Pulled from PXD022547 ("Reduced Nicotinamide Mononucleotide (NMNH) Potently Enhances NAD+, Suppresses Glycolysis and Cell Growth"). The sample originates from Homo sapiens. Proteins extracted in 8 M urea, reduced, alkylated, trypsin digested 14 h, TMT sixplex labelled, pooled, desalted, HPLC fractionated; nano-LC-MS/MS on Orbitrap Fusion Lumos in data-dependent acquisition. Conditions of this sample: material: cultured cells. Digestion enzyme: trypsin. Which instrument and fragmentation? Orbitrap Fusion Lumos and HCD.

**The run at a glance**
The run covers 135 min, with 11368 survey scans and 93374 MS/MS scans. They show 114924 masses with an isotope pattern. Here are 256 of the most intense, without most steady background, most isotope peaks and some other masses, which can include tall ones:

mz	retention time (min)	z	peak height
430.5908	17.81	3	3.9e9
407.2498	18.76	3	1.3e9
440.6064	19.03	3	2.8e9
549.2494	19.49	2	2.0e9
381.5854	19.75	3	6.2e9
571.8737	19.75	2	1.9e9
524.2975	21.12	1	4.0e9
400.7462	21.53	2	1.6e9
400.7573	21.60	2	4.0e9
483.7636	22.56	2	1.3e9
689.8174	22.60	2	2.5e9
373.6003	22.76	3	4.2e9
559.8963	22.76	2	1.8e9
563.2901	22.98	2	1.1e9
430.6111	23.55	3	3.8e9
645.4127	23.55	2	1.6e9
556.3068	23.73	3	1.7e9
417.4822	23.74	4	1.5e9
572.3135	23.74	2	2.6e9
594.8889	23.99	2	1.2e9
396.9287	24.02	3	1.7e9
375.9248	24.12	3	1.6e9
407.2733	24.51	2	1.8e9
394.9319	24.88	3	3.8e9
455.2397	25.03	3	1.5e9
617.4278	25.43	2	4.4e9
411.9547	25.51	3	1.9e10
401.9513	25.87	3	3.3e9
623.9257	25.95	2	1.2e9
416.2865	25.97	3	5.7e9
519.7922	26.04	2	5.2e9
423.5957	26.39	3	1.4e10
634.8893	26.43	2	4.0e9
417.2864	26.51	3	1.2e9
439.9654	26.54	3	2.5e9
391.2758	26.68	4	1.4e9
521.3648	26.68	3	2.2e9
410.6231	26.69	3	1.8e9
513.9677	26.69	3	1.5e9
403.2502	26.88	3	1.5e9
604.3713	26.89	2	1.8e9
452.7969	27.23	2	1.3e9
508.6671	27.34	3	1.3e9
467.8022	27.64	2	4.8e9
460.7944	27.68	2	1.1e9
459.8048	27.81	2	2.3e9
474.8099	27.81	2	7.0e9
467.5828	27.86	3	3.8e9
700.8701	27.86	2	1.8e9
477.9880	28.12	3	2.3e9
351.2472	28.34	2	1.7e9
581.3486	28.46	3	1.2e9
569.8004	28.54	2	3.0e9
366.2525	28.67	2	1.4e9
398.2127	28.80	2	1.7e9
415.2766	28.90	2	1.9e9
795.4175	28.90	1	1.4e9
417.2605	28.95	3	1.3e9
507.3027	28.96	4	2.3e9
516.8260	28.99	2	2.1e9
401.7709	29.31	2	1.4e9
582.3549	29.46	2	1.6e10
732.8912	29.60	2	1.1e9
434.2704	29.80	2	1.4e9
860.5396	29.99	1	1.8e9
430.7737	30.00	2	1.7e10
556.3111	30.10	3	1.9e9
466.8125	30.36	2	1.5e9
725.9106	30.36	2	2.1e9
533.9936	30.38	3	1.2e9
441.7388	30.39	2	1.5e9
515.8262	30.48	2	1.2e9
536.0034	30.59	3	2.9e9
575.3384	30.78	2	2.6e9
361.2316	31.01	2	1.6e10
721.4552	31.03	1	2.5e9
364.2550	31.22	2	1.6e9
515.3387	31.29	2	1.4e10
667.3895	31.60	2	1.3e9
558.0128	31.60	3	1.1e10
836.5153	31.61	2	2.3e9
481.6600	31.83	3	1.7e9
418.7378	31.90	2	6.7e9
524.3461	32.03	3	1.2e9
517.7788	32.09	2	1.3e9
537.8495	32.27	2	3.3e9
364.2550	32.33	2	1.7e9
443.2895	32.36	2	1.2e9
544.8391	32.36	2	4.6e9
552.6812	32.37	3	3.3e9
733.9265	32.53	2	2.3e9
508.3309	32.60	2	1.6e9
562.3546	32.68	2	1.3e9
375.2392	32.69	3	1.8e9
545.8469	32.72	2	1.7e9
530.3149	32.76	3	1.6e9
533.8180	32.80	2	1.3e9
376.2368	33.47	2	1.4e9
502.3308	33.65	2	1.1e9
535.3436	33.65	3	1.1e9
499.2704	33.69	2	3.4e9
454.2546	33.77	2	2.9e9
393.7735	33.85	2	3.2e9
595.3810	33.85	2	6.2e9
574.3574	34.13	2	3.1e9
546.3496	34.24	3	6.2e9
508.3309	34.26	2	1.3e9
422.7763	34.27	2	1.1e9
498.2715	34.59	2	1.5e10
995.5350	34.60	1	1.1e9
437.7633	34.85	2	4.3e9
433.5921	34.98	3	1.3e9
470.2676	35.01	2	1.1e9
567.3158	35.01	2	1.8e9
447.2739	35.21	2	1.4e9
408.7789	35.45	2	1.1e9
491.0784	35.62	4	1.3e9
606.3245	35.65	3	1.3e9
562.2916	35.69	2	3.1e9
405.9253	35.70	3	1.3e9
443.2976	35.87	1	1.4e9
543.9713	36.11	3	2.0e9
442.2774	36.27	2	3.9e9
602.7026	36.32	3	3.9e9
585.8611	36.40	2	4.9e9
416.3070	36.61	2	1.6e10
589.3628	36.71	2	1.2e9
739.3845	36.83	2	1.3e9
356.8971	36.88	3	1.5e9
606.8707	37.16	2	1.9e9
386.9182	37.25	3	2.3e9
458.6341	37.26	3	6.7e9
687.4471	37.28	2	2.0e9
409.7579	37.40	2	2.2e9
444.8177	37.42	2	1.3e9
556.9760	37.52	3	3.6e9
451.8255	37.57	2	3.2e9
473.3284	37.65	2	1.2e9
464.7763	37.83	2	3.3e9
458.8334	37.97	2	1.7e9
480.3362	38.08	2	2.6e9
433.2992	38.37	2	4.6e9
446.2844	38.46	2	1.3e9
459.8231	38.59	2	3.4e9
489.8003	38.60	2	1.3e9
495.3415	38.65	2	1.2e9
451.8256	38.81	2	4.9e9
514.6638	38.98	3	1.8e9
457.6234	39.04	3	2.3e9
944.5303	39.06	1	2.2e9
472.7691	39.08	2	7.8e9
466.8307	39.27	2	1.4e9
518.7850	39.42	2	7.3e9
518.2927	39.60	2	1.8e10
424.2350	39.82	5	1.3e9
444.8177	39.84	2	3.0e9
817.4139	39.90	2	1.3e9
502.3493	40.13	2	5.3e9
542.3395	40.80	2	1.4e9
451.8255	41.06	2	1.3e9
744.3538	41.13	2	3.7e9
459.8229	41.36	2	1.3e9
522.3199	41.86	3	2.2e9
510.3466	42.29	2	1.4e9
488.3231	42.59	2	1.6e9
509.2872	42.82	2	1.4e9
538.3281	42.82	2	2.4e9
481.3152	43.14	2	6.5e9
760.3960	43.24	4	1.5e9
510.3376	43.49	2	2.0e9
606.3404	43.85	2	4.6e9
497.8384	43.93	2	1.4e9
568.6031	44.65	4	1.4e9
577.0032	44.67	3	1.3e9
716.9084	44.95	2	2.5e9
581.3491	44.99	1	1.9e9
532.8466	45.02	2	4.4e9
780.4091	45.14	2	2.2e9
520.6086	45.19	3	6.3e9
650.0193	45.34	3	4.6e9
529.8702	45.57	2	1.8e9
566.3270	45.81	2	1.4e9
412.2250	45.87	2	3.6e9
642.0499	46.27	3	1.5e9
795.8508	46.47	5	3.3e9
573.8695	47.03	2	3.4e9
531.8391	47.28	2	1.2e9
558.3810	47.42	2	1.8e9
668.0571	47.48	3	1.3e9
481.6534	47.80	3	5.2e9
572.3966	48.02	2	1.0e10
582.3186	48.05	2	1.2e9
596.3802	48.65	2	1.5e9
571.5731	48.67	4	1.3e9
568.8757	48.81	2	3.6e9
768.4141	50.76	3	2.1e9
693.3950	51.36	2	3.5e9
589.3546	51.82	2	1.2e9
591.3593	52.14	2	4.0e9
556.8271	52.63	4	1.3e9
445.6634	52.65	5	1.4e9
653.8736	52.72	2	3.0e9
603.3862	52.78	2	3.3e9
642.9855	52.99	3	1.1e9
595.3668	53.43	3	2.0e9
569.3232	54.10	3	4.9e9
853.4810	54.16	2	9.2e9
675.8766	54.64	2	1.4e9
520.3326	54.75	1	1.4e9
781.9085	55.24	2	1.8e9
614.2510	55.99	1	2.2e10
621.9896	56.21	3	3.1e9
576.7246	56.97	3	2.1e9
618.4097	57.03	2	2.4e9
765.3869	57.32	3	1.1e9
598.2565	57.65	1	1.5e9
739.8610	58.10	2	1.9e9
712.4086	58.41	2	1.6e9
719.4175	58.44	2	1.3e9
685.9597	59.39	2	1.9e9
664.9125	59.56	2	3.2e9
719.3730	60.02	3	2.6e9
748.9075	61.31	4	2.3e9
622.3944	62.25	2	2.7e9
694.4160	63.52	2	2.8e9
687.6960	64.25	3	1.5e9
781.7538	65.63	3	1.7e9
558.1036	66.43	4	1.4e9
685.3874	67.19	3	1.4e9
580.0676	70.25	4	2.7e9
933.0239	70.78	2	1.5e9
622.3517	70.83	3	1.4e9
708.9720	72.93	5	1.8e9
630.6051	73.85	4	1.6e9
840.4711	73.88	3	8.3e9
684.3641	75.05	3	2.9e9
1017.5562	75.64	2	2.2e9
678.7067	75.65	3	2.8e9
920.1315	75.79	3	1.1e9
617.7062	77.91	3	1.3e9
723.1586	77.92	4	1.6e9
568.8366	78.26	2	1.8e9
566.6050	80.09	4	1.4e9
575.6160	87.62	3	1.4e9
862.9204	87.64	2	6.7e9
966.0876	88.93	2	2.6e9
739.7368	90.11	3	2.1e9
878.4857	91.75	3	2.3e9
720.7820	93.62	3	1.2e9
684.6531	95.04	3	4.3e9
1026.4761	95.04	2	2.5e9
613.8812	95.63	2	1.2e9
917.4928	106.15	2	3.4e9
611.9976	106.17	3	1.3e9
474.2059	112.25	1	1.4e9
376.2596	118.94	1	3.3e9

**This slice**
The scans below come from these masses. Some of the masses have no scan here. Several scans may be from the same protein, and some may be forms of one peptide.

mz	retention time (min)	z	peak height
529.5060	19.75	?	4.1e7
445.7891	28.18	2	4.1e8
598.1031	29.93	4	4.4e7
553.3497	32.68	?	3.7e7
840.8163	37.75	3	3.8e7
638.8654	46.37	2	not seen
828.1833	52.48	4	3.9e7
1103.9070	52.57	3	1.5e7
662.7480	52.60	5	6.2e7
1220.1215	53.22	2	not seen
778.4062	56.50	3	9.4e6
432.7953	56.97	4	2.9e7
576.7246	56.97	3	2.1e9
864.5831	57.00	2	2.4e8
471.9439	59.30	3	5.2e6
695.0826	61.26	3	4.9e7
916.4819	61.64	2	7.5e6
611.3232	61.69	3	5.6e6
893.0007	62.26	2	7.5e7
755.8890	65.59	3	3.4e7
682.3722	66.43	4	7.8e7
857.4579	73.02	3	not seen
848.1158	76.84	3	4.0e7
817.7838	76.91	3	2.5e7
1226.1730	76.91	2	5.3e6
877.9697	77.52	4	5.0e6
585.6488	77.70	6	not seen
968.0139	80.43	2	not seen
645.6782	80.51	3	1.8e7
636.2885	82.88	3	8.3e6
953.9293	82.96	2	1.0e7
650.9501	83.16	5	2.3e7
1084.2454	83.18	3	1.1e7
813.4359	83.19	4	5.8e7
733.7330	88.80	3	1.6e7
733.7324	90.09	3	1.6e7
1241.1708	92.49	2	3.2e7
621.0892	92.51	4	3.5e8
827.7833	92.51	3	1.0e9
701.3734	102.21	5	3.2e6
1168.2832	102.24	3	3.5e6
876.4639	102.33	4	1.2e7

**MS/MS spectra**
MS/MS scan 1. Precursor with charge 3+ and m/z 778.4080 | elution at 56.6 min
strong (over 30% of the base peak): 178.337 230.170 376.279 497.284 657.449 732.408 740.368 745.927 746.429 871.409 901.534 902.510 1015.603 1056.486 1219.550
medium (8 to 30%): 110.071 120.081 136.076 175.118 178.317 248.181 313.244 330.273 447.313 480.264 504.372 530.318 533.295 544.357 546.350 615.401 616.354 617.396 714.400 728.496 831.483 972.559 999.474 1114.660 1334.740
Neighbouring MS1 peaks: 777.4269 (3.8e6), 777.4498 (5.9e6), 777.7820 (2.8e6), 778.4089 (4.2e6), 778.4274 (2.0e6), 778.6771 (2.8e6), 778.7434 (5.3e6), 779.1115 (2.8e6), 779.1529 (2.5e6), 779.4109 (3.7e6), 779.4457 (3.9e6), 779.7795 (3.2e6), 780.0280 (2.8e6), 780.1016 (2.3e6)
Sequence: DATSK(tmt)VALVYGQMNEPPGAR
How sure: very strong
Fragment assignments:
136.076  imm. Y
175.118  y1+
230.170  intact tag
480.264  y5-NH3+
497.284  y5+
615.401  int. SK(tmt)VA
714.400  b5-H2O+
732.408  b5+
740.368  y7+
831.483  b6+
871.409  y8+
902.510  b7+
999.474  y9+
1015.603  b8+
1056.486  y10+
1114.660  b9+
1219.550  y11+
1334.740  b11+

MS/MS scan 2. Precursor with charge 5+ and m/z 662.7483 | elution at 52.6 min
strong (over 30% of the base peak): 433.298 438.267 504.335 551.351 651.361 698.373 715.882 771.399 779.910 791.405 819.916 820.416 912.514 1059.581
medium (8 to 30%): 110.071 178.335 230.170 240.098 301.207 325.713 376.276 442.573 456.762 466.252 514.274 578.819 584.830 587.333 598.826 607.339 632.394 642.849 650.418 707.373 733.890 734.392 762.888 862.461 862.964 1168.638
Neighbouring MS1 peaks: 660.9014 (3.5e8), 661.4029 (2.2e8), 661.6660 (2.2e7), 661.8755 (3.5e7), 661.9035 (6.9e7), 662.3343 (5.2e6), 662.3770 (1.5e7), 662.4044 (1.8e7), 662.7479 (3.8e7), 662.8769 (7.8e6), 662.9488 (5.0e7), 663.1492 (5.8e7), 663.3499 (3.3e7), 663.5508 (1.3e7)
Sequence: (tmt)-AHIVFDFHQAADGIQEQQRQEQAGK(tmt)
How sure: very strong
Fragment assignments:
110.071  imm. H
230.170  intact tag
301.207  b1+
325.713  b4++
376.276  y1+
433.298  y2+
438.267  b2+
456.762  b6++
504.335  y3+
551.351  b3+
578.819  y8-NH3++
587.333  y8++
598.826  b8++
632.394  y4+
642.849  y9-NH3++
650.418  b4+
651.361  y9++
698.373  b10++
707.373  y10-NH3++
715.882  y10++
733.890  b11++
734.392  b11++ iso1
771.399  y11-NH3++
779.910  y11++
791.405  b12++
819.916  b13++
820.416  b13++ iso1
912.514  b6+
1059.581  b7+

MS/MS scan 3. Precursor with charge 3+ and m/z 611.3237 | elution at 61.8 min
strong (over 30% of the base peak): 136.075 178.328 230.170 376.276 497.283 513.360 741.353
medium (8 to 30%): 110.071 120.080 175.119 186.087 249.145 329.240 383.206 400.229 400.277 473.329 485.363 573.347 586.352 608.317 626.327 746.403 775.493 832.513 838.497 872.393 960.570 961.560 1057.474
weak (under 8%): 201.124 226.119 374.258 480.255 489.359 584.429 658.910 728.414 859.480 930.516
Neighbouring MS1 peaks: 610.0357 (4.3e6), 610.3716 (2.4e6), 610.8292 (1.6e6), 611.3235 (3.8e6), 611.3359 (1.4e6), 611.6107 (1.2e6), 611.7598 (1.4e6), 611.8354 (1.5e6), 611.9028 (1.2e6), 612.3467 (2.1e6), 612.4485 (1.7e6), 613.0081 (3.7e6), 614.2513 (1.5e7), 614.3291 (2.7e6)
Sequence: (tmt)-VALVYGQMN(deam)EPPGAR
How sure: very strong
Fragment assignments:
136.075  imm. Y
175.119  y1+
186.087  int. GQ
226.119  int. PGA
230.170  intact tag
249.145  y5++
329.240  b1+
383.206  y4-NH3+
400.229  y4+
400.277  b2+
480.255  y5-NH3+
485.363  a3+
497.283  y5+
513.360  b3+
608.317  y6-H2O+
626.327  y6+
741.353  y7+
775.493  b5+
832.513  b6+
872.393  y8+
960.570  b7+
1057.474  y10+

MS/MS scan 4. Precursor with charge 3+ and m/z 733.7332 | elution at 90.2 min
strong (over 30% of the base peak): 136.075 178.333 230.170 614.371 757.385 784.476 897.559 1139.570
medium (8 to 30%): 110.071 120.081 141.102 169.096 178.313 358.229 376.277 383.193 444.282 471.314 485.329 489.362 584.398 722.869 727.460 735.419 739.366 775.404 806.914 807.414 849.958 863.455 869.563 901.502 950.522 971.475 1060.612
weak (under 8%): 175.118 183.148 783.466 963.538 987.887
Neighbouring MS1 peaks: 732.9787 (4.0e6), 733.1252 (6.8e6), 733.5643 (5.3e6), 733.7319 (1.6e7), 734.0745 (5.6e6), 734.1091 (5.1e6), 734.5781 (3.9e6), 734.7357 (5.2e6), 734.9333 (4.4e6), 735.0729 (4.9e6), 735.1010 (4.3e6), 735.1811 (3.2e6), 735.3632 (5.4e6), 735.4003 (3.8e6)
Sequence: (tmt)-AIAELGIYPAVDPLD(-h2o)STSR
How sure: very weak
Other contenders: (tmt)-AIAELGIYPAVDPLDST(-h2o)SR - very weak; (tmt)-AIAELGIYPAVDPLDSTS(-h2o)R - very weak; (tmt)-AIAELGIYPAVDPLDS(-h2o)TSR - very weak
These differ only in where the modification sits.
Fragment assignments under the best match:
136.075  imm. Y
141.102  int. PA-CO
169.096  int. PA
175.118  y1+
230.170  intact tag
383.193  int. PAVD
485.329  b3+
614.371  b4+
727.460  b5+
739.366  y7-H2O+
757.385  y7+
784.476  b6+
869.563  a7+
897.559  b7+
971.475  y9+
1060.612  b8+
1139.570  y11+

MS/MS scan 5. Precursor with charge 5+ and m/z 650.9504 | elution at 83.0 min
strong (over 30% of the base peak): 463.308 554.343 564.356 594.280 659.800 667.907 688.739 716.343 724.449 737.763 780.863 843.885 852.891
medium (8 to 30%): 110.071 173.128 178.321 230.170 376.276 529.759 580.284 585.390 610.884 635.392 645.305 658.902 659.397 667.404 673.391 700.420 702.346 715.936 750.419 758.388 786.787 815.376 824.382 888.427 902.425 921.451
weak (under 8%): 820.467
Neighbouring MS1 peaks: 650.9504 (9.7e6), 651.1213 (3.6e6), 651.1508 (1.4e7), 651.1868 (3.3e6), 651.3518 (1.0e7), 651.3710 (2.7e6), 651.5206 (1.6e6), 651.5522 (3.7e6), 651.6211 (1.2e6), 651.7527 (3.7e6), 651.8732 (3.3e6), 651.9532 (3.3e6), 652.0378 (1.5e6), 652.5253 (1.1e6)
Sequence: (tmt)-EGNDLYHEMIESGVINLK(tmt)DATSK(tmt)
How sure: very strong
Fragment assignments:
110.071  imm. H
230.170  intact tag
376.276  y1+
463.308  y2+
529.759  b7++
554.343  y6++
564.356  y3+
585.390  int. NLK(tmt)
594.280  b8++
610.884  y7++
635.392  y4+
645.305  b4+
658.902  y8-H2O++
659.397  y8-NH3++
659.800  b9++
667.907  y8++
700.420  int. NLK(tmt)D
715.936  y9-NH3++
716.343  b10++
724.449  y9++
750.419  y5+
758.388  b5+
780.863  b11++
815.376  b12-H2O++
824.382  b12++
843.885  b13-H2O++
852.891  b13++
902.425  b14++
921.451  b6+

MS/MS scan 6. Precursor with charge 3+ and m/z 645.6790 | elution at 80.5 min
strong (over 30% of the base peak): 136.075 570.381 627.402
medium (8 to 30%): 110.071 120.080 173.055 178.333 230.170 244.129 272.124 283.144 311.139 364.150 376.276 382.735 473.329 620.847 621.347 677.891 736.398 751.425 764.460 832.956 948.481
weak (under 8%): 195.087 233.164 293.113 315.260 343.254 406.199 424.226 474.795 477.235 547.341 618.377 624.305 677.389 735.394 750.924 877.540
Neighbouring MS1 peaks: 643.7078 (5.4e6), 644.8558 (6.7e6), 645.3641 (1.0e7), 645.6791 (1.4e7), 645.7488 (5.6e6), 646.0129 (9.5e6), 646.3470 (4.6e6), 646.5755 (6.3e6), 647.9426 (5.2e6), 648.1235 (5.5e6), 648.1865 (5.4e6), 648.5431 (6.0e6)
Sequence: DGVYFLYEALHGPPK(tmt)
How sure: very strong
Fragment assignments:
110.071  imm. H
120.080  imm. F
136.075  imm. Y
173.055  b2+
195.087  int. HG
230.170  intact tag
244.129  a3+
272.124  b3+
283.144  int. YF-CO
293.113  int. YE
311.139  int. YF
364.150  int. YEA
376.276  y1+
382.735  y5++
406.199  int. LYE
424.226  int. YFL
473.329  y2+
474.795  y7++
477.235  int. LYEA
570.381  y3+
620.847  y9++
621.347  y9++ iso1
627.402  y4+
677.389  y10++
750.924  y11++
764.460  y5+
877.540  y6+

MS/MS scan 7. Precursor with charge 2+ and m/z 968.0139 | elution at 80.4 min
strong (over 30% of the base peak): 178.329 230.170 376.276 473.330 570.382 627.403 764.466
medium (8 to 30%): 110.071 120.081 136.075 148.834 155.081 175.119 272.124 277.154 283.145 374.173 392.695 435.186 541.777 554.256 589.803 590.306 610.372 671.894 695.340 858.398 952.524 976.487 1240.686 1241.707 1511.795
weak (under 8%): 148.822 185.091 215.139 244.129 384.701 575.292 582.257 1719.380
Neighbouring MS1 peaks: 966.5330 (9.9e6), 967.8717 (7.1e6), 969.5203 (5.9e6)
Same neutral mass as scan 6, in a different charge state and at about the same time. The peaks in common include scan 6's b3+, y1+, y2+, y3+, y4+ and y5+.
Sequence: DGVYFLYEALHGPPK(tmt)
How sure: very strong
Fragment assignments:
110.071  imm. H
120.081  imm. F
136.075  imm. Y
155.081  int. GP
230.170  intact tag
244.129  a3+
272.124  b3+
277.154  int. LY
376.276  y1+
435.186  b4+
473.330  y2+
570.382  y3+
582.257  b5+
610.372  y4-NH3+
627.403  y4+
695.340  b6+
764.466  y5+
858.398  b7+
1240.686  y9+

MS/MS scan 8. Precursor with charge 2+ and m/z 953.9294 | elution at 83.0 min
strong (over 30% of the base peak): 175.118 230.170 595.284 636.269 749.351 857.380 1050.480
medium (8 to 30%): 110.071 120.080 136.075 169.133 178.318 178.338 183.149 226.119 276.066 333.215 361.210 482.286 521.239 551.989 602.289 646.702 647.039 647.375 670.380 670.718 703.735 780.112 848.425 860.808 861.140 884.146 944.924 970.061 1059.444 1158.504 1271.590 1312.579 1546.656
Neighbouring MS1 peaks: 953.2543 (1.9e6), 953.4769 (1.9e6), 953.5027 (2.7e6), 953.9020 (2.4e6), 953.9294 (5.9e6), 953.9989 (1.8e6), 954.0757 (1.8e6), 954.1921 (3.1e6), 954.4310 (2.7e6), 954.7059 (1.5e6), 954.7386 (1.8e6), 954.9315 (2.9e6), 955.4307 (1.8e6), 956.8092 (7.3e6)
Sequence: (tmt)-MC(cam)DLVSDFDGFSER
How sure: very strong
Fragment assignments:
120.080  imm. F
175.118  y1+
230.170  intact tag
276.066  int. C(cam)D
333.215  a1+
361.210  b1+
521.239  b2+
595.284  y5+
636.269  b3+
749.351  b4+
848.425  b5+
857.380  y7+
944.924  precursor-H2O++
1050.480  b7+
1059.444  y9+
1158.504  y10+
1271.590  y11+
1312.579  b9+
1546.656  y13+

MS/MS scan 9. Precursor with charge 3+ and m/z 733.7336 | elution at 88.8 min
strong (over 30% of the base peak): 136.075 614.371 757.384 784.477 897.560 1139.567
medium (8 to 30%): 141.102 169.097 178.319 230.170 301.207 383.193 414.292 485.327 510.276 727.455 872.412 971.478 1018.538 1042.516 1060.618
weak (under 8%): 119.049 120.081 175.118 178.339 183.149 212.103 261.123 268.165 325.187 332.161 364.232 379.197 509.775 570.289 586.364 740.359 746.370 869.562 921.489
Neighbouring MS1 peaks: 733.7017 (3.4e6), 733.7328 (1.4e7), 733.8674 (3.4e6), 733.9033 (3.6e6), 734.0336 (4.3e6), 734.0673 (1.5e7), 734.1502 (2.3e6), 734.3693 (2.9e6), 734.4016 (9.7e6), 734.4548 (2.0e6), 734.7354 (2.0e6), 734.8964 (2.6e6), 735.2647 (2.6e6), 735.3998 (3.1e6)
Sequence: (tmt)-AIAELGIYPAVDPLD(-h2o)STSR
How sure: very weak
Other contenders: (tmt)-AIAELGIYPAVDPLDST(-h2o)SR - very weak; (tmt)-AIAELGIYPAVDPLDSTS(-h2o)R - very weak; (tmt)-AIAELGIYPAVDPLDS(-h2o)TSR - very weak
These differ only in where the modification sits.
Fragment assignments under the best match:
136.075  imm. Y
141.102  int. PA-CO
169.097  int. PA
175.118  y1+
230.170  intact tag
261.123  int. YP
268.165  int. PAV
301.207  b1+
332.161  int. YPA
379.197  y7++
383.193  int. PAVD
414.292  b2+
485.327  b3+
570.289  y11++
614.371  b4+
727.455  b5+
740.359  y7-NH3+
757.384  y7+
784.477  b6+
869.562  a7+
872.412  y8+
897.560  b7+
971.478  y9+
1042.516  y10+
1060.618  b8+
1139.567  y11+

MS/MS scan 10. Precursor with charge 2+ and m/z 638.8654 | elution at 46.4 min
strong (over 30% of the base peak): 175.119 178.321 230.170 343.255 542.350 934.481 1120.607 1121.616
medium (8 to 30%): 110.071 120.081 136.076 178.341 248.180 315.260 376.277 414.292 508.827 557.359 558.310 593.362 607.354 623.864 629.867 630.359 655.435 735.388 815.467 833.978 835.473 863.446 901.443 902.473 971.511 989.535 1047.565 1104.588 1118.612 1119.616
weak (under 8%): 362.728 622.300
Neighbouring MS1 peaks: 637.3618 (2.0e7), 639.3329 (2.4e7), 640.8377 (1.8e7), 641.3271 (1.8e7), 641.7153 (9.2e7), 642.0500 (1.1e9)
Sequence: (tmt)-LAQIC(cam)SSIR
How sure: very strong
Fragment assignments:
175.119  y1+
230.170  intact tag
315.260  a1+
343.255  b1+
414.292  b2+
542.350  b3+
622.300  y5+
629.867  precursor-H2O++
630.359  precursor-NH3++
655.435  b4+
735.388  y6+
815.467  b5+
863.446  y7+
934.481  y8+
971.511  b7-H2O+
989.535  b7+

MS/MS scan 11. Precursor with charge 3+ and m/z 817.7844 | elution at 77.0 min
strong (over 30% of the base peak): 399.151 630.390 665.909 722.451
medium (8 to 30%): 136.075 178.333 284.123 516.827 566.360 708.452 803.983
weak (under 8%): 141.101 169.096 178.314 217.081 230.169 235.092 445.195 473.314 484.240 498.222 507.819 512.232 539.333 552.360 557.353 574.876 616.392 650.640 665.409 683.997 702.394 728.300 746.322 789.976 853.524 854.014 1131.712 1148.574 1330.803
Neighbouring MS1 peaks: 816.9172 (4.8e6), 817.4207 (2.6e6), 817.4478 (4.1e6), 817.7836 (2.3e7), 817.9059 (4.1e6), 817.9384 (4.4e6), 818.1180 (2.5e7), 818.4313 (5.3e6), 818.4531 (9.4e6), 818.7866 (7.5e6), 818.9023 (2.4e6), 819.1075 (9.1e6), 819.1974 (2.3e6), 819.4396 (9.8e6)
Sequence: (tmt)-K(tmt)GSITSVQAIYVPADDLTD
How sure: very strong
Fragment assignments:
136.075  imm. Y
141.101  int. PA-CO
169.096  int. PA
217.081  y2-H2O+
230.169  intact tag
235.092  y2+
284.123  int. PAD
399.151  int. PADD
445.195  y4-H2O+
473.314  b5++
507.819  b6-H2O++
512.232  int. PADDL
516.827  b6++
557.353  b7-H2O++
566.360  b7++
630.390  b8++
665.909  b9++
722.451  b10++
746.322  y7+
803.983  b11++
853.524  b12++
1131.712  b7+
1330.803  b9+

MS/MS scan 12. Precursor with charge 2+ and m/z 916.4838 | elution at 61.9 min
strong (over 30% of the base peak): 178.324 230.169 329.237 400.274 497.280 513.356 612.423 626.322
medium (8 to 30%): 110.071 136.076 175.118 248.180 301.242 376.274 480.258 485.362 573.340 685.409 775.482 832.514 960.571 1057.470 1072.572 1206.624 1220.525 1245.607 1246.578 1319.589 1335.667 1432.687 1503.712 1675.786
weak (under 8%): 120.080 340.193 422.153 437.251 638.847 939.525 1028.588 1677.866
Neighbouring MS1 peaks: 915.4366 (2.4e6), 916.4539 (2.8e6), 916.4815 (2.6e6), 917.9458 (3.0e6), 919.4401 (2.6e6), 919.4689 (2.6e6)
Same neutral mass as scan 3, in a different charge state and at about the same time. Shared peaks include that scan's b3+, b5+, b6+, b7+, y1+, y5+, y6+ and y10+.
Sequence: (tmt)-VALVYGQMN(deam)EPPGAR
How sure: very strong
Fragment assignments:
136.076  imm. Y
175.118  y1+
230.169  intact tag
301.242  a1+
329.237  b1+
400.274  b2+
480.258  y5-NH3+
485.362  a3+
497.280  y5+
513.356  b3+
612.423  b4+
626.322  y6+
775.482  b5+
832.514  b6+
960.571  b7+
1057.470  y10+
1206.624  b9+
1220.525  y11+
1319.589  y12+
1335.667  b10+
1432.687  y13+
1503.712  y14+

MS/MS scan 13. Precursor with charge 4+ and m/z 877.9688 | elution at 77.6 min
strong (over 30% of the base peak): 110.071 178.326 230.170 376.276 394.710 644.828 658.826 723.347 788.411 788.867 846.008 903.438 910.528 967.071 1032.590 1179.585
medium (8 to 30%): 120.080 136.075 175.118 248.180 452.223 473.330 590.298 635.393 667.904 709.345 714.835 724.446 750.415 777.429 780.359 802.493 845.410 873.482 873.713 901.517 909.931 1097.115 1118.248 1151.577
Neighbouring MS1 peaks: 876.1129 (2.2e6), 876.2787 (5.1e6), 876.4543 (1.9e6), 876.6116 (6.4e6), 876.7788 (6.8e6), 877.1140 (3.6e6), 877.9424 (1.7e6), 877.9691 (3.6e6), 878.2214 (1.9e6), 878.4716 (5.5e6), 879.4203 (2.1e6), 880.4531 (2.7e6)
Relative to scan 5, this peptide measures about 258.13 Da heavier. The peaks in common include scan 5's y1+, y4+, y5+, y8++ and y9++. Shifted by that mass, divided by the ion's charge: that scan's b4+ to 903.438 (b6+ here), b6+ to 1179.585 (b8+ here), b7++ to 658.826 (b9++ here), b8++ to 723.347 (b10++ here), b9++ to 788.867 (b11++ here).
Sequence: (tmt)-TREGN(deam)DLYHEMIESGVINLK(tmt)DATSK(tmt)
How sure: moderate
Other contenders: (tmt)-TR(cit)EGNDLYHEMIESGVINLK(tmt)DATSK(tmt) - very weak
These differ only in where the modification sits.
Fragment assignments under the best match:
110.071  imm. H
136.075  imm. Y
230.170  intact tag
376.276  y1+
394.710  b5++
452.223  b6++
590.298  b8++
635.393  y4+
658.826  b9++
667.904  y8++
714.835  b10-NH3++
723.347  b10++
724.446  y9++
750.415  y5+
777.429  y17+++
780.359  b11-NH3++
788.411  b5+
788.867  b11++
802.493  y11++
845.410  b12++
846.008  y12++
873.713  precursor-NH3++++
903.438  b6+
909.931  b13++
910.528  y13++
967.071  y14++
1032.590  y15++
1097.115  y16++
1179.585  b8+

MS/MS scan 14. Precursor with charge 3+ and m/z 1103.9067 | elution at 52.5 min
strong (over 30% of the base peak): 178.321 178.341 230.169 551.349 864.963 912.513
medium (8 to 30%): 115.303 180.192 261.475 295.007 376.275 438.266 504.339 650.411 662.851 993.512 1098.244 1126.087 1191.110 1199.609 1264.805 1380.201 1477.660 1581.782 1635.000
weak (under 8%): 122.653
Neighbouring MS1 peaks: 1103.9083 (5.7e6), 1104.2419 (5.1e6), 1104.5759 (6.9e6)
Same neutral mass as scan 2, at another charge and at about the same time. Recurring here: scan 2's b2+, b3+, b4+, b6+, y1+ and y3+.
Sequence: (tmt)-AHIVFDFHQAADGIQEQQRQEQAGK(tmt)
How sure: strong
Fragment assignments:
230.169  intact tag
376.275  y1+
438.266  b2+
504.339  y3+
551.349  b3+
650.411  b4+
662.851  b9++
864.963  y13++
912.513  b6+
993.512  y16++
1098.244  precursor-NH3+++
1126.087  y18++
1191.110  y19-NH3++
1199.609  y19++
1380.201  y22++
1581.782  b12+

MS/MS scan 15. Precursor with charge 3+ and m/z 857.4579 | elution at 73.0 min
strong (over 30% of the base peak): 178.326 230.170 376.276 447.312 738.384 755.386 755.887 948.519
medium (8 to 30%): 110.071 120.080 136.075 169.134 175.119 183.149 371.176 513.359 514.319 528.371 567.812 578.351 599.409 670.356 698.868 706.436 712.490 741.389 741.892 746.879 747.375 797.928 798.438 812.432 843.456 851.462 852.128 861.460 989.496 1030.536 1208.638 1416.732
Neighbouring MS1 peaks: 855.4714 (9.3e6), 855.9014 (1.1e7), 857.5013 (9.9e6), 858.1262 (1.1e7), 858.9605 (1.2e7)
Sequence: (tmt)-IDRYTQQGFGNLPIC(cam)MAK(tmt)
How sure: strong
Fragment assignments:
120.080  imm. F
136.075  imm. Y
230.170  intact tag
371.176  int. PIC(cam)
376.276  y1+
447.312  y2+
567.812  b7++
578.351  y3+
738.384  y4+
746.879  b11-NH3++
747.375  b11-NH3++ iso1
755.386  b11++
755.887  b11++ iso1
851.462  y5+
861.460  b5-NH3+
948.519  y6+

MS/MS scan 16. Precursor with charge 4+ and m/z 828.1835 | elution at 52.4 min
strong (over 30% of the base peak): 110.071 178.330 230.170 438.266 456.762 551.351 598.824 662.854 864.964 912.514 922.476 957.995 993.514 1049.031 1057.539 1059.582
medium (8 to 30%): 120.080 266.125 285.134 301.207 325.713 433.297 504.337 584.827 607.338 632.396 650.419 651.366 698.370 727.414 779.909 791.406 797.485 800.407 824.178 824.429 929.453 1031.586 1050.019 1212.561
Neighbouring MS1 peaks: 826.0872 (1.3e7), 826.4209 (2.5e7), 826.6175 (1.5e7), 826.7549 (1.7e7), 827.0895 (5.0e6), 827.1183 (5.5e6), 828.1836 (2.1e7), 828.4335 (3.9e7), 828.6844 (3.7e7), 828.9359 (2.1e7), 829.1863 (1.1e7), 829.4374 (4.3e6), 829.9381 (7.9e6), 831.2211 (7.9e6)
Same neutral mass as scan 2, at another charge and at about the same time. Recurring here: that scan's b8++, b10++, b12++, y2+, y3+, y4+, y9++ and y11++.
Sequence: (tmt)-AHIVFDFHQAADGIQEQQRQEQAGK(tmt)
How sure: very strong
Fragment assignments:
110.071  imm. H
120.080  imm. F
230.170  intact tag
266.125  int. HQ
285.134  int. FH
301.207  b1+
325.713  b4++
433.297  y2+
438.266  b2+
456.762  b6++
504.337  y3+
551.351  b3+
598.824  b8++
632.396  y4+
650.419  b4+
651.366  y9++
662.854  b9++
698.370  b10++
779.909  y11++
791.406  b12++
797.485  b5+
864.964  y13++
912.514  b6+
922.476  y14++
957.995  y15++
993.514  y16++
1031.586  a7+
1049.031  y17-NH3++
1057.539  y17++
1059.582  b7+

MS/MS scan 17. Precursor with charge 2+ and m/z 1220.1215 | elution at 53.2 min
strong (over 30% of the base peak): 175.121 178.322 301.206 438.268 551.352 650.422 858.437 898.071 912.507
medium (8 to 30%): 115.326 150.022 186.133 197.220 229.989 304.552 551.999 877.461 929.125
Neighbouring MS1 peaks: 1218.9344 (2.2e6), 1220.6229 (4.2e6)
Relative to scan 14, the neutral mass is about 870.47 Da lighter. The peaks in common include that scan's b2+, b3+, b4+ and b6+.
Sequence: (tmt)-AHIVFDFHQAADGIQEQQR
How sure: strong
Fragment assignments:
175.121  y1+
301.206  b1+
438.268  b2+
551.352  b3+
650.422  b4+
858.437  y7+
912.507  b6+

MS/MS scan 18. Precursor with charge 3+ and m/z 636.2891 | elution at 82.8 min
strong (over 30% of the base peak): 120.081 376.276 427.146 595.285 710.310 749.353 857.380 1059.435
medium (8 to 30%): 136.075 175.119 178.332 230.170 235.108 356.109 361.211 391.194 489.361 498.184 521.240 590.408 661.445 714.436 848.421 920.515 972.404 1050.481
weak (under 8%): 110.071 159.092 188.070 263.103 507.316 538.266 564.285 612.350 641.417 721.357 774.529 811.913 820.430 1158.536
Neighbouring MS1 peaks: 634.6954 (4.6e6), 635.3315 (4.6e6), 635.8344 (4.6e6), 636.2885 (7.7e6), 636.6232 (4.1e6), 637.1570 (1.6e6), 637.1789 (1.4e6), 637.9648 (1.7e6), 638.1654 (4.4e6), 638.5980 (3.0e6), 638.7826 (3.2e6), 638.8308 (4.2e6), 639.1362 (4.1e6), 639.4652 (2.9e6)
Same neutral mass as scan 8, in a different charge state and at about the same time. The peaks in common include scan 8's b2+, b4+, b5+, b7+, y1+, y5+, y7+ and y9+.
Sequence: (tmt)-MC(cam)DLVSDFDGFSER
How sure: very strong
Fragment assignments:
120.081  imm. F
175.119  y1+
230.170  intact tag
235.108  int. FS
263.103  int. DF
361.211  b1+
391.194  y3+
521.240  b2+
538.266  y4+
595.285  y5+
710.310  y6+
721.357  a4+
749.353  b4+
820.430  a5+
848.421  b5+
857.380  y7+
972.404  y8+
1050.481  b7+
1059.435  y9+

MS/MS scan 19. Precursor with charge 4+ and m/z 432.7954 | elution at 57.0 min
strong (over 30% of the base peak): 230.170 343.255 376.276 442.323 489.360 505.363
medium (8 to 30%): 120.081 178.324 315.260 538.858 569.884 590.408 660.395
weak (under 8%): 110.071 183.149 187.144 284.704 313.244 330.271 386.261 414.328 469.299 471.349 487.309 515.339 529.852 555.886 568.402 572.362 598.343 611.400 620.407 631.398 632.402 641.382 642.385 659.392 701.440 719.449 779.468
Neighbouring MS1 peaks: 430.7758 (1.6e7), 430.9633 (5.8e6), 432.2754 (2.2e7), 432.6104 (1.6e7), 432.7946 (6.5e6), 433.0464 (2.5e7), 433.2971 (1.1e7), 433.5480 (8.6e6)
Sequence: (tmt)-LVPLK(tmt)ETIK(tmt)
How sure: very strong
Fragment assignments:
230.170  intact tag
315.260  a1+
343.255  b1+
376.276  y1+
414.328  a2+
442.323  b2+
469.299  int. K(tmt)E-H2O
471.349  y2-H2O+
487.309  int. K(tmt)E
489.360  y2+
505.363  b5++
529.852  y5-H2O++
538.858  y5++
568.402  int. PLK(tmt)
569.884  b6++
590.408  y3+
611.400  b7-H2O++
620.407  b7++
701.440  y4-H2O+
719.449  y4+

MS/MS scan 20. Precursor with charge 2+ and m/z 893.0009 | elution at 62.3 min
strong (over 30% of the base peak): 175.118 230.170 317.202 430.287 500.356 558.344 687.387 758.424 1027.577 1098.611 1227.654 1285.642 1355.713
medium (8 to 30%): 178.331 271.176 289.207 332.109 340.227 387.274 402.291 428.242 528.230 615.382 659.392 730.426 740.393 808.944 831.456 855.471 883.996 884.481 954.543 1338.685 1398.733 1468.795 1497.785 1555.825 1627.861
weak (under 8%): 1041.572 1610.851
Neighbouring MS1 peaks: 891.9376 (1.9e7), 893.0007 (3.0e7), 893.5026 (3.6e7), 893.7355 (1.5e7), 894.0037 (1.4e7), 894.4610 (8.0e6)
Sequence: (tmt)-SIQEAPVSEDLVIR
How sure: very strong
Fragment assignments:
175.118  y1+
230.170  intact tag
271.176  y2-NH3+
289.207  a1+
317.202  b1+
332.109  int. SED
387.274  y3+
402.291  a2+
430.287  b2+
500.356  y4+
528.230  int. PVSED
558.344  b3+
615.382  y5+
659.392  a4+
687.387  b4+
730.426  a5+
758.424  b5+
831.456  y7+
855.471  b6+
883.996  precursor-H2O++
884.481  precursor-NH3++
954.543  b7+
1027.577  y9+
1041.572  b8+
1098.611  y10+
1227.654  y11+
1285.642  b10+
1338.685  y12-NH3+
1355.713  y12+
1398.733  b11+
1468.795  y13+
1497.785  b12+

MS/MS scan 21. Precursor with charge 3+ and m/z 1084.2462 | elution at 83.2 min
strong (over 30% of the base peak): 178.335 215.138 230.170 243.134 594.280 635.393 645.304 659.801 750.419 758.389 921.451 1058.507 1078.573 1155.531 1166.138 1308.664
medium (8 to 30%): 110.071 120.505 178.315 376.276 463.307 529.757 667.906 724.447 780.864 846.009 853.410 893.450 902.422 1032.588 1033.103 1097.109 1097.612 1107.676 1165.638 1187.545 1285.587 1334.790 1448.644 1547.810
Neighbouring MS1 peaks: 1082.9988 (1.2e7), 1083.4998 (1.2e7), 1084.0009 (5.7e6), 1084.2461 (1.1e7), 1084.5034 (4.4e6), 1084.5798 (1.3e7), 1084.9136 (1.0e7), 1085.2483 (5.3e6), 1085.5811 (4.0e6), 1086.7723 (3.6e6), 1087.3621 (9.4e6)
Same neutral mass as scan 5, at another charge and at about the same time. Shared peaks include that scan's b11++, b14++, y1+, y2+, y4+, y5+, y8++ and y9++.
Sequence: (tmt)-EGNDLYHEMIESGVINLK(tmt)DATSK(tmt)
How sure: very strong
Fragment assignments:
110.071  imm. H
215.138  int. IE-CO
230.170  intact tag
243.134  int. IE
376.276  y1+
463.307  y2+
529.757  b7++
594.280  b8++
635.393  y4+
645.304  b4+
659.801  b9++
667.906  y8++
724.447  y9++
750.419  y5+
758.389  b5+
780.864  b11++
846.009  y12++
893.450  a6+
902.422  b14++
921.451  b6+
1032.588  y15++
1058.507  b7+
1078.573  precursor-NH3+++
1097.109  y16++
1097.612  y16++ iso1
1107.676  y6+
1165.638  y17++
1166.138  y17++ iso1
1187.545  b8+
1308.664  b19++
1334.790  y8+

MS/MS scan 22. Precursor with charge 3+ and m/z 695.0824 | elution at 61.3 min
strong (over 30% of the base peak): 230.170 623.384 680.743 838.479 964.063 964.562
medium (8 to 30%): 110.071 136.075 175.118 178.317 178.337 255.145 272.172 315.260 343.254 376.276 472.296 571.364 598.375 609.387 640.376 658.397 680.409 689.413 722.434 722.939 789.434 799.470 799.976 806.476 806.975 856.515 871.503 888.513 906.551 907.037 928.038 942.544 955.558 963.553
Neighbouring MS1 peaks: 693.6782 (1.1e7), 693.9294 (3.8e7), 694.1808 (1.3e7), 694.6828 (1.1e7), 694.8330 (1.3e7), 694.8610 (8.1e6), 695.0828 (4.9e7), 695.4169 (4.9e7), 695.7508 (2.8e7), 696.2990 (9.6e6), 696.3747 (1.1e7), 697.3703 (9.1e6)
Sequence: (tmt)-LEVSMVK(tmt)PTPGLTPR
How sure: very strong
Fragment assignments:
175.118  y1+
230.170  intact tag
255.145  y2-NH3+
272.172  y2+
315.260  a1+
343.254  b1+
472.296  b2+
571.364  b3+
598.375  y9++
623.384  b7++
640.376  y6+
658.397  b4+
689.413  precursor-NH3+++
722.434  b9++
789.434  b5+
799.470  b11++
799.976  b11++ iso1
806.476  y13++
806.975  y13++ iso1
838.479  y8+
888.513  b6+

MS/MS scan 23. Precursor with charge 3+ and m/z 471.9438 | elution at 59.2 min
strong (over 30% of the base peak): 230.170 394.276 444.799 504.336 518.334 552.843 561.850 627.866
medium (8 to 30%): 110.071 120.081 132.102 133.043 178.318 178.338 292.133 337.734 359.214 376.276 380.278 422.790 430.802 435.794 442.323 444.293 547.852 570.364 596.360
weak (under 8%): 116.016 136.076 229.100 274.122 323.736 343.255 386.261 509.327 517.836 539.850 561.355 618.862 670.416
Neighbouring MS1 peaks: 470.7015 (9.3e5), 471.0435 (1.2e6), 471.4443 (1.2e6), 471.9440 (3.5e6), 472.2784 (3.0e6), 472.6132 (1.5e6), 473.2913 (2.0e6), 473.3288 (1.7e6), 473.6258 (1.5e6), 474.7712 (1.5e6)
Sequence: (tmt)-SK(tmt)LTFSC(cam)L
How sure: very strong
Fragment assignments:
120.081  imm. F
132.102  y1+
133.043  imm. C(cam)
230.170  intact tag
274.122  y2-H2O+
292.133  y2+
337.734  b2++
394.276  b3++
435.794  b4-H2O++
444.799  b4++
509.327  b5-H2O++
518.334  b5++
552.843  b6-H2O++
561.850  b6++

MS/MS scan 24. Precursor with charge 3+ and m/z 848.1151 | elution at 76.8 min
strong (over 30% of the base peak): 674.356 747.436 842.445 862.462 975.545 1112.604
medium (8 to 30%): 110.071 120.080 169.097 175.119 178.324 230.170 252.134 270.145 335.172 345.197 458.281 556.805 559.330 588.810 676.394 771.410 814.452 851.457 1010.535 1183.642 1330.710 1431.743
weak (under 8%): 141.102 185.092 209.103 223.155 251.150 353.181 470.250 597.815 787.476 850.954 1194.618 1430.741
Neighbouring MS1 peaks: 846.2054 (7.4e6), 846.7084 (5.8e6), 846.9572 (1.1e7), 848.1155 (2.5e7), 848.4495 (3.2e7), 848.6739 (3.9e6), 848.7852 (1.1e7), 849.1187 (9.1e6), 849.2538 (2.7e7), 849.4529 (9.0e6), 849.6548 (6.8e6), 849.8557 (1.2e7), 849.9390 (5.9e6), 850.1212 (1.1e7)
Sequence: (tmt)-DLTDPAPATTFAHLDATTVLSR
How sure: very strong
Fragment assignments:
110.071  imm. H
120.080  imm. F
141.102  int. PA-CO
169.097  int. PA
175.119  y1+
209.103  int. AH
223.155  int. HL-CO
230.170  intact tag
251.150  int. HL
252.134  int. PAT-H2O
270.145  int. PAT
345.197  b1+
458.281  b2+
556.805  y10++
559.330  b3+
674.356  b4+
676.394  y6+
747.436  y7+
771.410  b5+
814.452  a6+
842.445  b6+
850.954  y16++
851.457  y16++ iso1
862.462  y8+
975.545  y9+
1010.535  b8+
1112.604  y10+
1183.642  y11+
1194.618  b10-H2O+
1330.710  y12+
1430.741  b12+
1431.743  b12+ iso1

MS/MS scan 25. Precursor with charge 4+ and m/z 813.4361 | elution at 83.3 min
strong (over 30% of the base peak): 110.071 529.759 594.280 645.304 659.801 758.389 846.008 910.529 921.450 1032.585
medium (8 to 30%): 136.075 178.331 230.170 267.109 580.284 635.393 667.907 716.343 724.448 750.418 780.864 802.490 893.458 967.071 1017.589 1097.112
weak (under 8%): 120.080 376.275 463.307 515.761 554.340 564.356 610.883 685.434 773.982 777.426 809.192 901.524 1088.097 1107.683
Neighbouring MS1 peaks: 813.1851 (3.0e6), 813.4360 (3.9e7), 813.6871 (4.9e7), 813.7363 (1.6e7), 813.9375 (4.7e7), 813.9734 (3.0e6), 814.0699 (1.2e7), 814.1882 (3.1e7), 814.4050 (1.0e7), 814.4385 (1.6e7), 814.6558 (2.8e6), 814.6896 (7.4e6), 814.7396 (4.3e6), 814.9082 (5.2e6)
Same neutral mass as scan 5, at another charge and at about the same time. Shared peaks include that scan's y2+, y3+, y4+, y5+, y6++, y7++, y8++ and y9++.
Sequence: (tmt)-EGNDLYHEMIESGVINLK(tmt)DATSK(tmt)
How sure: very strong
Fragment assignments:
110.071  imm. H
136.075  imm. Y
230.170  intact tag
267.109  int. HE
376.275  y1+
463.307  y2+
529.759  b7++
554.340  y6++
564.356  y3+
594.280  b8++
610.883  y7++
635.393  y4+
645.304  b4+
659.801  b9++
667.907  y8++
716.343  b10++
724.448  y9++
750.418  y5+
758.389  b5+
773.982  y10++
777.426  y17+++
780.864  b11++
802.490  y11++
846.008  y12++
893.458  a6+
901.524  y13-H2O++
910.529  y13++
921.450  b6+
967.071  y14++
1032.585  y15++
1097.112  y16++
1107.683  y6+

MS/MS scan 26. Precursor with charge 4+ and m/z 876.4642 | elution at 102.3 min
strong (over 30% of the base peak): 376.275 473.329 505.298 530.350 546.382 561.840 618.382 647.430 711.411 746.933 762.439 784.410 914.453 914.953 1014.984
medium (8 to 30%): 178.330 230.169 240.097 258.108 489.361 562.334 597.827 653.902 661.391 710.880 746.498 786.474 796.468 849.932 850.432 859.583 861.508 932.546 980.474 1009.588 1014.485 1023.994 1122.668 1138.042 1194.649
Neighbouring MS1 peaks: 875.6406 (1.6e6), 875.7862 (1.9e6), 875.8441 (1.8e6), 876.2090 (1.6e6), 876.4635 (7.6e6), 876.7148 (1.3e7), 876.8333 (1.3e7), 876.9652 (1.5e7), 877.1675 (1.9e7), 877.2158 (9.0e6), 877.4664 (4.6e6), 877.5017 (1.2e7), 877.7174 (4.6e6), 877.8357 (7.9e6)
Sequence: (tmt)-QFAPIHAEAPEFMEMSVEQEILVTGIK(tmt)
How sure: very strong
Fragment assignments:
230.169  intact tag
240.097  int. EQ-H2O
258.108  int. EQ
376.275  y1+
489.361  y2+
505.298  b2+
546.382  y3+
597.827  b9++
647.430  y4+
710.880  b11++
746.498  y5+
784.410  b12++
786.474  b5+
849.932  b13++
850.432  b13++ iso1
859.583  y6+
914.453  b14++
914.953  b14++ iso1
1014.485  b16-H2O++
1014.984  b16-NH3++
1194.649  b9+

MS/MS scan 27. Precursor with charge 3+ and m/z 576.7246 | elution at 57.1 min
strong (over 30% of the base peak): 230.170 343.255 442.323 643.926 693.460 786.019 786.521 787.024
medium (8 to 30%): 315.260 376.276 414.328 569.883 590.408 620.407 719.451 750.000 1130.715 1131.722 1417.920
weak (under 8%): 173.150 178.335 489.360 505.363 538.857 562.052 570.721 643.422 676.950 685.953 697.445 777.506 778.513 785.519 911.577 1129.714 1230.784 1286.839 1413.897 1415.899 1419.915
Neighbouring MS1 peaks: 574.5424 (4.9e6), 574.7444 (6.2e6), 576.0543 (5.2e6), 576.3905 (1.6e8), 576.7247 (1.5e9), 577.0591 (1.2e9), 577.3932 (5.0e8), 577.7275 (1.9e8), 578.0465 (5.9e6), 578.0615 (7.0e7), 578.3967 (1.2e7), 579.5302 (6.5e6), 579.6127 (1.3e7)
The same neutral mass as scan 19, at another charge and at about the same time. Shared peaks include that scan's b5++, b6++, b7++, y1+, y2+, y3+, y4+ and y5++.
Sequence: (tmt)-LVPLK(tmt)ETIK(tmt)
How sure: very strong
Fragment assignments:
230.170  intact tag
315.260  a1+
343.255  b1+
376.276  y1+
414.328  a2+
442.323  b2+
489.360  y2+
505.363  b5++
538.857  y5++
569.883  b6++
570.721  precursor-H2O+++
590.408  y3+
620.407  b7++
643.926  y7++
676.950  b8++
693.460  y8++
697.445  int. PLK(tmt)E
719.451  y4+
911.577  int. PLK(tmt)ETI
1286.839  y7+

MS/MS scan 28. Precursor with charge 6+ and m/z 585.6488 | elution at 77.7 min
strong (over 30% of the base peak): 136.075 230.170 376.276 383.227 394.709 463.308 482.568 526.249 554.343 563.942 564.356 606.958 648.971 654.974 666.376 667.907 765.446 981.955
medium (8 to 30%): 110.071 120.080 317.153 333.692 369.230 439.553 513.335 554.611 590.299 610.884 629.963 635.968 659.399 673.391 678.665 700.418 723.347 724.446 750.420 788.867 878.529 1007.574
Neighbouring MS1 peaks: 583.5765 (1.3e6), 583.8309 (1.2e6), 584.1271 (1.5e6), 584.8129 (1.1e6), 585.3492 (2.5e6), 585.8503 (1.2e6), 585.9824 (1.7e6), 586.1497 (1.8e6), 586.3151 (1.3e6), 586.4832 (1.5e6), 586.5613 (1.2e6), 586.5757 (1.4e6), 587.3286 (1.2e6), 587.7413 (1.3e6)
Compared with scan 21, this peptide measures about 258.13 Da heavier. Shared peaks include scan 21's y1+, y2+, y5+, y8++ and y9++. Moved by the same mass, divided by the ion's charge: that scan's b8++ to 723.347 (b10++ here), b9++ to 788.867 (b11++ here).
Sequence: (tmt)-TREGN(deam)DLYHEMIESGVINLK(tmt)DATSK(tmt)
How sure: strong
Fragment assignments:
110.071  imm. H
136.075  imm. Y
230.170  intact tag
376.276  y1+
394.709  b5++
439.553  b9+++
463.308  y2+
482.568  b10+++
526.249  b11+++
554.343  y6++
563.942  b12+++
564.356  y3+
590.299  b8++
606.958  b13+++
610.884  y7++
635.968  b14+++
654.974  b15+++
659.399  y8-NH3++
667.907  y8++
700.418  int. NLK(tmt)D
723.347  b10++
724.446  y9++
750.420  y5+
788.867  b11++
981.955  b15++

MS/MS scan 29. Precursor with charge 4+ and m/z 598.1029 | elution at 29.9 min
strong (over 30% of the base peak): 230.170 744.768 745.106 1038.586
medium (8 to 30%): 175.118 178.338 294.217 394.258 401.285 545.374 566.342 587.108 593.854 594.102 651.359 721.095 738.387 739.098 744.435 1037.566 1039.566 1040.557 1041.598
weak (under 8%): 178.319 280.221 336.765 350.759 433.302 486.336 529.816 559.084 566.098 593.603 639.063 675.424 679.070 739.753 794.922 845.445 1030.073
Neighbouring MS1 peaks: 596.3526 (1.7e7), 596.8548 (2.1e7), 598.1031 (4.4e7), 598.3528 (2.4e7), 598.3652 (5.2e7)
Sequence: (tmt)-K(tmt)ITIGQGNTEK(tmt)GHYR
How sure: very strong
Fragment assignments:
175.118  y1+
230.170  intact tag
294.217  b1++
350.759  b2++
401.285  b3++
486.336  b5++
593.603  precursor-H2O++++
738.387  y11++
739.098  b14+++
794.922  y12++
845.445  y13++

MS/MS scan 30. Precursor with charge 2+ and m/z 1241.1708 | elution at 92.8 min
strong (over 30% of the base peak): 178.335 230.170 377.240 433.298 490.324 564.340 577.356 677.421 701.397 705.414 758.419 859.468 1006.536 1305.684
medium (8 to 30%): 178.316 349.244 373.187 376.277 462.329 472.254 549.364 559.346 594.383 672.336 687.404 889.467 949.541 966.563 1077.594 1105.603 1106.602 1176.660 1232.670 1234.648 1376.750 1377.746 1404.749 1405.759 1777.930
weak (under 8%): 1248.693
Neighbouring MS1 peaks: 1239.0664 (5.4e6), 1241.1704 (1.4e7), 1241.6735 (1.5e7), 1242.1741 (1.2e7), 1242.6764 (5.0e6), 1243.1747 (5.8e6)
Sequence: (tmt)-FLSQPFQVAEVFTGHMGK(tmt)
How sure: very strong
Fragment assignments:
230.170  intact tag
349.244  a1+
373.187  int. QPF
376.277  y1+
377.240  b1+
433.298  y2+
462.329  a2+
472.254  int. PFQV
490.324  b2+
549.364  a3+
559.346  b3-H2O+
564.340  y3+
577.356  b3+
672.336  int. PFQVAE
677.421  a4+
687.404  b4-H2O+
701.397  y4+
705.414  b4+
758.419  y5+
859.468  y6+
949.541  b6+
1006.536  y7+
1077.594  b7+
1105.603  y8+
1106.602  y8+ iso1
1176.660  b8+
1232.670  precursor-NH3++
1234.648  y9+
1305.684  y10+
1376.750  b10+
1377.746  b10+ iso1
1404.749  y11+
1405.759  y11+ iso1

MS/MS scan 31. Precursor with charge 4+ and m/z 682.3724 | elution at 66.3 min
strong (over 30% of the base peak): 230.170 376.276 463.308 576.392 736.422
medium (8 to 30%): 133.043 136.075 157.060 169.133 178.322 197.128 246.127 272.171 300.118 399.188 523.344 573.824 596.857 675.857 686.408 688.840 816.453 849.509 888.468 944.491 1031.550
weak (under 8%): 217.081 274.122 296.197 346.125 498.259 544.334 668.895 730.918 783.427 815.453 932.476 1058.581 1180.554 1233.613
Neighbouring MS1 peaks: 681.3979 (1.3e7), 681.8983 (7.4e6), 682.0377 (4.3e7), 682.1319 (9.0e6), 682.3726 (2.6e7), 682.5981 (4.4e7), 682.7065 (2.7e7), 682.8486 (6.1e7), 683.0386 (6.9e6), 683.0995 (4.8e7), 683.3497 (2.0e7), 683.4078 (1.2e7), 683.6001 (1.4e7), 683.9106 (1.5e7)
Sequence: no reliable match

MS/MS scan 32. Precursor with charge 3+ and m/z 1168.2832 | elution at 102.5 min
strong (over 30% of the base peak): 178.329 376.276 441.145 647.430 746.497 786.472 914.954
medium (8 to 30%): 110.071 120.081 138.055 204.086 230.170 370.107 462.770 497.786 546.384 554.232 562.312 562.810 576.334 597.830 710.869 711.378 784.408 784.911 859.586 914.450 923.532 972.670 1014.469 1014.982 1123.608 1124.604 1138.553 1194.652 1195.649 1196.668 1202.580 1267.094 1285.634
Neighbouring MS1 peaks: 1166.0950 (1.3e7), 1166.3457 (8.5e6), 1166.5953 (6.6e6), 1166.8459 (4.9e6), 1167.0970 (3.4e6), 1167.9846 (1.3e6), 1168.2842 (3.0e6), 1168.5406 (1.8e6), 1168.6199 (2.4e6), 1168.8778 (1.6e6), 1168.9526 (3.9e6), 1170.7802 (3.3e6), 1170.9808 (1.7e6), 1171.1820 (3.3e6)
Same neutral mass as scan 26, in a different charge state and at about the same time. Shared peaks include scan 26's b11++, b12++, b14++, y1+, y3+, y4+, y5+ and y6+.
Sequence: (tmt)-QFAPIHAEAPEFMEMSVEQEILVTGIK(tmt)
How sure: very strong
Fragment assignments:
110.071  imm. H
120.081  imm. F
230.170  intact tag
376.276  y1+
497.786  b7++
546.384  y3+
562.312  b8++
562.810  b8++ iso1
576.334  b3+
597.830  b9++
647.430  y4+
710.869  b11++
746.497  y5+
784.408  b12++
784.911  b12++ iso1
786.472  b5+
859.586  y6+
914.450  b14++
914.954  b14++ iso1
923.532  b6+
972.670  y7+
1014.469  b16-H2O++
1014.982  b16-NH3++
1123.608  b8+
1124.604  b8+ iso1
1194.652  b9+
1195.649  b9+ iso1

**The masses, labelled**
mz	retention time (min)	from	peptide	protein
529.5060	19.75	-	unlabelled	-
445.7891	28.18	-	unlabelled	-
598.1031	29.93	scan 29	(tmt)-K(tmt)ITIGQGNTEK(tmt)GHYR	MTHFD1L
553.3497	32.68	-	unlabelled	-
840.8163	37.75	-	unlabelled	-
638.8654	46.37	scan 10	(tmt)-LAQIC(cam)SSIR	CDCA8
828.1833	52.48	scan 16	(tmt)-AHIVFDFHQAADGIQEQQRQEQAGK(tmt)	ADSS2
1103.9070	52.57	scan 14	(tmt)-AHIVFDFHQAADGIQEQQRQEQAGK(tmt)	ADSS2
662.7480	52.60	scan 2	(tmt)-AHIVFDFHQAADGIQEQQRQEQAGK(tmt)	ADSS2
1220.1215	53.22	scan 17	(tmt)-AHIVFDFHQAADGIQEQQR	ADSS2
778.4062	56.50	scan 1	DATSK(tmt)VALVYGQMNEPPGAR	ATP5F1B
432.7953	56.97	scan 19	(tmt)-LVPLK(tmt)ETIK(tmt)	ATP5F1B
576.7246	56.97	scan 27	(tmt)-LVPLK(tmt)ETIK(tmt)	ATP5F1B
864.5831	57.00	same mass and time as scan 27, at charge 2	(tmt)-LVPLK(tmt)ETIK(tmt)	ATP5F1B
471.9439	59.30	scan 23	(tmt)-SK(tmt)LTFSC(cam)L	PTGES3
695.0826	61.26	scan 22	(tmt)-LEVSMVK(tmt)PTPGLTPR	CDCA8
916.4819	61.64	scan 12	(tmt)-VALVYGQMN(deam)EPPGAR	ATP5F1B
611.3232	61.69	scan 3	(tmt)-VALVYGQMN(deam)EPPGAR	ATP5F1B
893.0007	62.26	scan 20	(tmt)-SIQEAPVSEDLVIR	TOR1AIP1
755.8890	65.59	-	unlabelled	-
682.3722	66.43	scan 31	unlabelled	-
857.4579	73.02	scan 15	(tmt)-IDRYTQQGFGNLPIC(cam)MAK(tmt)	MTHFD1L
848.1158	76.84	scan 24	(tmt)-DLTDPAPATTFAHLDATTVLSR	ATP5F1B
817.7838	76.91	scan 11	(tmt)-K(tmt)GSITSVQAIYVPADDLTD	ATP5F1B
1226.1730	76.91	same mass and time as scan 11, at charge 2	(tmt)-K(tmt)GSITSVQAIYVPADDLTD	ATP5F1B
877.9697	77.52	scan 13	(tmt)-TREGN(deam)DLYHEMIESGVINLK(tmt)DATSK(tmt) (site uncertain)	ATP5F1B
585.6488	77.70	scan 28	(tmt)-TREGN(deam)DLYHEMIESGVINLK(tmt)DATSK(tmt)	ATP5F1B
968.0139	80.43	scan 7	DGVYFLYEALHGPPK(tmt)	ADSS2
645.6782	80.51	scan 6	DGVYFLYEALHGPPK(tmt)	ADSS2
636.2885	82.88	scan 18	(tmt)-MC(cam)DLVSDFDGFSER	ADSS2
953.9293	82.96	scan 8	(tmt)-MC(cam)DLVSDFDGFSER	ADSS2
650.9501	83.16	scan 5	(tmt)-EGNDLYHEMIESGVINLK(tmt)DATSK(tmt)	ATP5F1B
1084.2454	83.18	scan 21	(tmt)-EGNDLYHEMIESGVINLK(tmt)DATSK(tmt)	ATP5F1B
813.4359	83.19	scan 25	(tmt)-EGNDLYHEMIESGVINLK(tmt)DATSK(tmt)	ATP5F1B
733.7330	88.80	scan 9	(tmt)-AIAELGIYPAVDPLD(-h2o)STSR (site uncertain)	ATP5F1B
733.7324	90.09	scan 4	(tmt)-AIAELGIYPAVDPLD(-h2o)STSR (site uncertain)	ATP5F1B
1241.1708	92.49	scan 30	(tmt)-FLSQPFQVAEVFTGHMGK(tmt)	ATP5F1B
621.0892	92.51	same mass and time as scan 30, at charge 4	(tmt)-FLSQPFQVAEVFTGHMGK(tmt)	ATP5F1B
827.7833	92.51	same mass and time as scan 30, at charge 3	(tmt)-FLSQPFQVAEVFTGHMGK(tmt)	ATP5F1B
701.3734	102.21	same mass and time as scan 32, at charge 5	(tmt)-QFAPIHAEAPEFMEMSVEQEILVTGIK(tmt)	ATP5F1B
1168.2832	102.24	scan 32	(tmt)-QFAPIHAEAPEFMEMSVEQEILVTGIK(tmt)	ATP5F1B
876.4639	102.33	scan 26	(tmt)-QFAPIHAEAPEFMEMSVEQEILVTGIK(tmt)	ATP5F1B

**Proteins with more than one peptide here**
- Scans 1, 3, 4, 5, 9, 11, 12, 13, 19, 21, 24, 25, 26, 27, 28, 30 and 32: 10 peptides of ATP synthase F(1) complex subunit beta, mitochondrial (ATP5F1B, P06576). These scans cover residues 162-188, 240-279, 351-406 and 463-489 of its 529 residues.
- Scans 2, 6, 7, 8, 14, 16, 17 and 18: 4 peptides of Adenylosuccinate synthetase isozyme 2 (ADSS2, P30520). These scans cover residues 133-157, 181-194 and 233-247 of its 456 residues.
- Scans 10 and 22: 2 peptides of Borealin (CDCA8, Q53HL2). These scans cover residues 177-191 and 269-277 of its 280 residues.
- Scans 15 and 29: 2 peptides of Monofunctional C1-tetrahydrofolate synthase, mitochondrial (MTHFD1L, Q6UB35). These scans cover residues 586-600 and 892-909 of its 978 residues.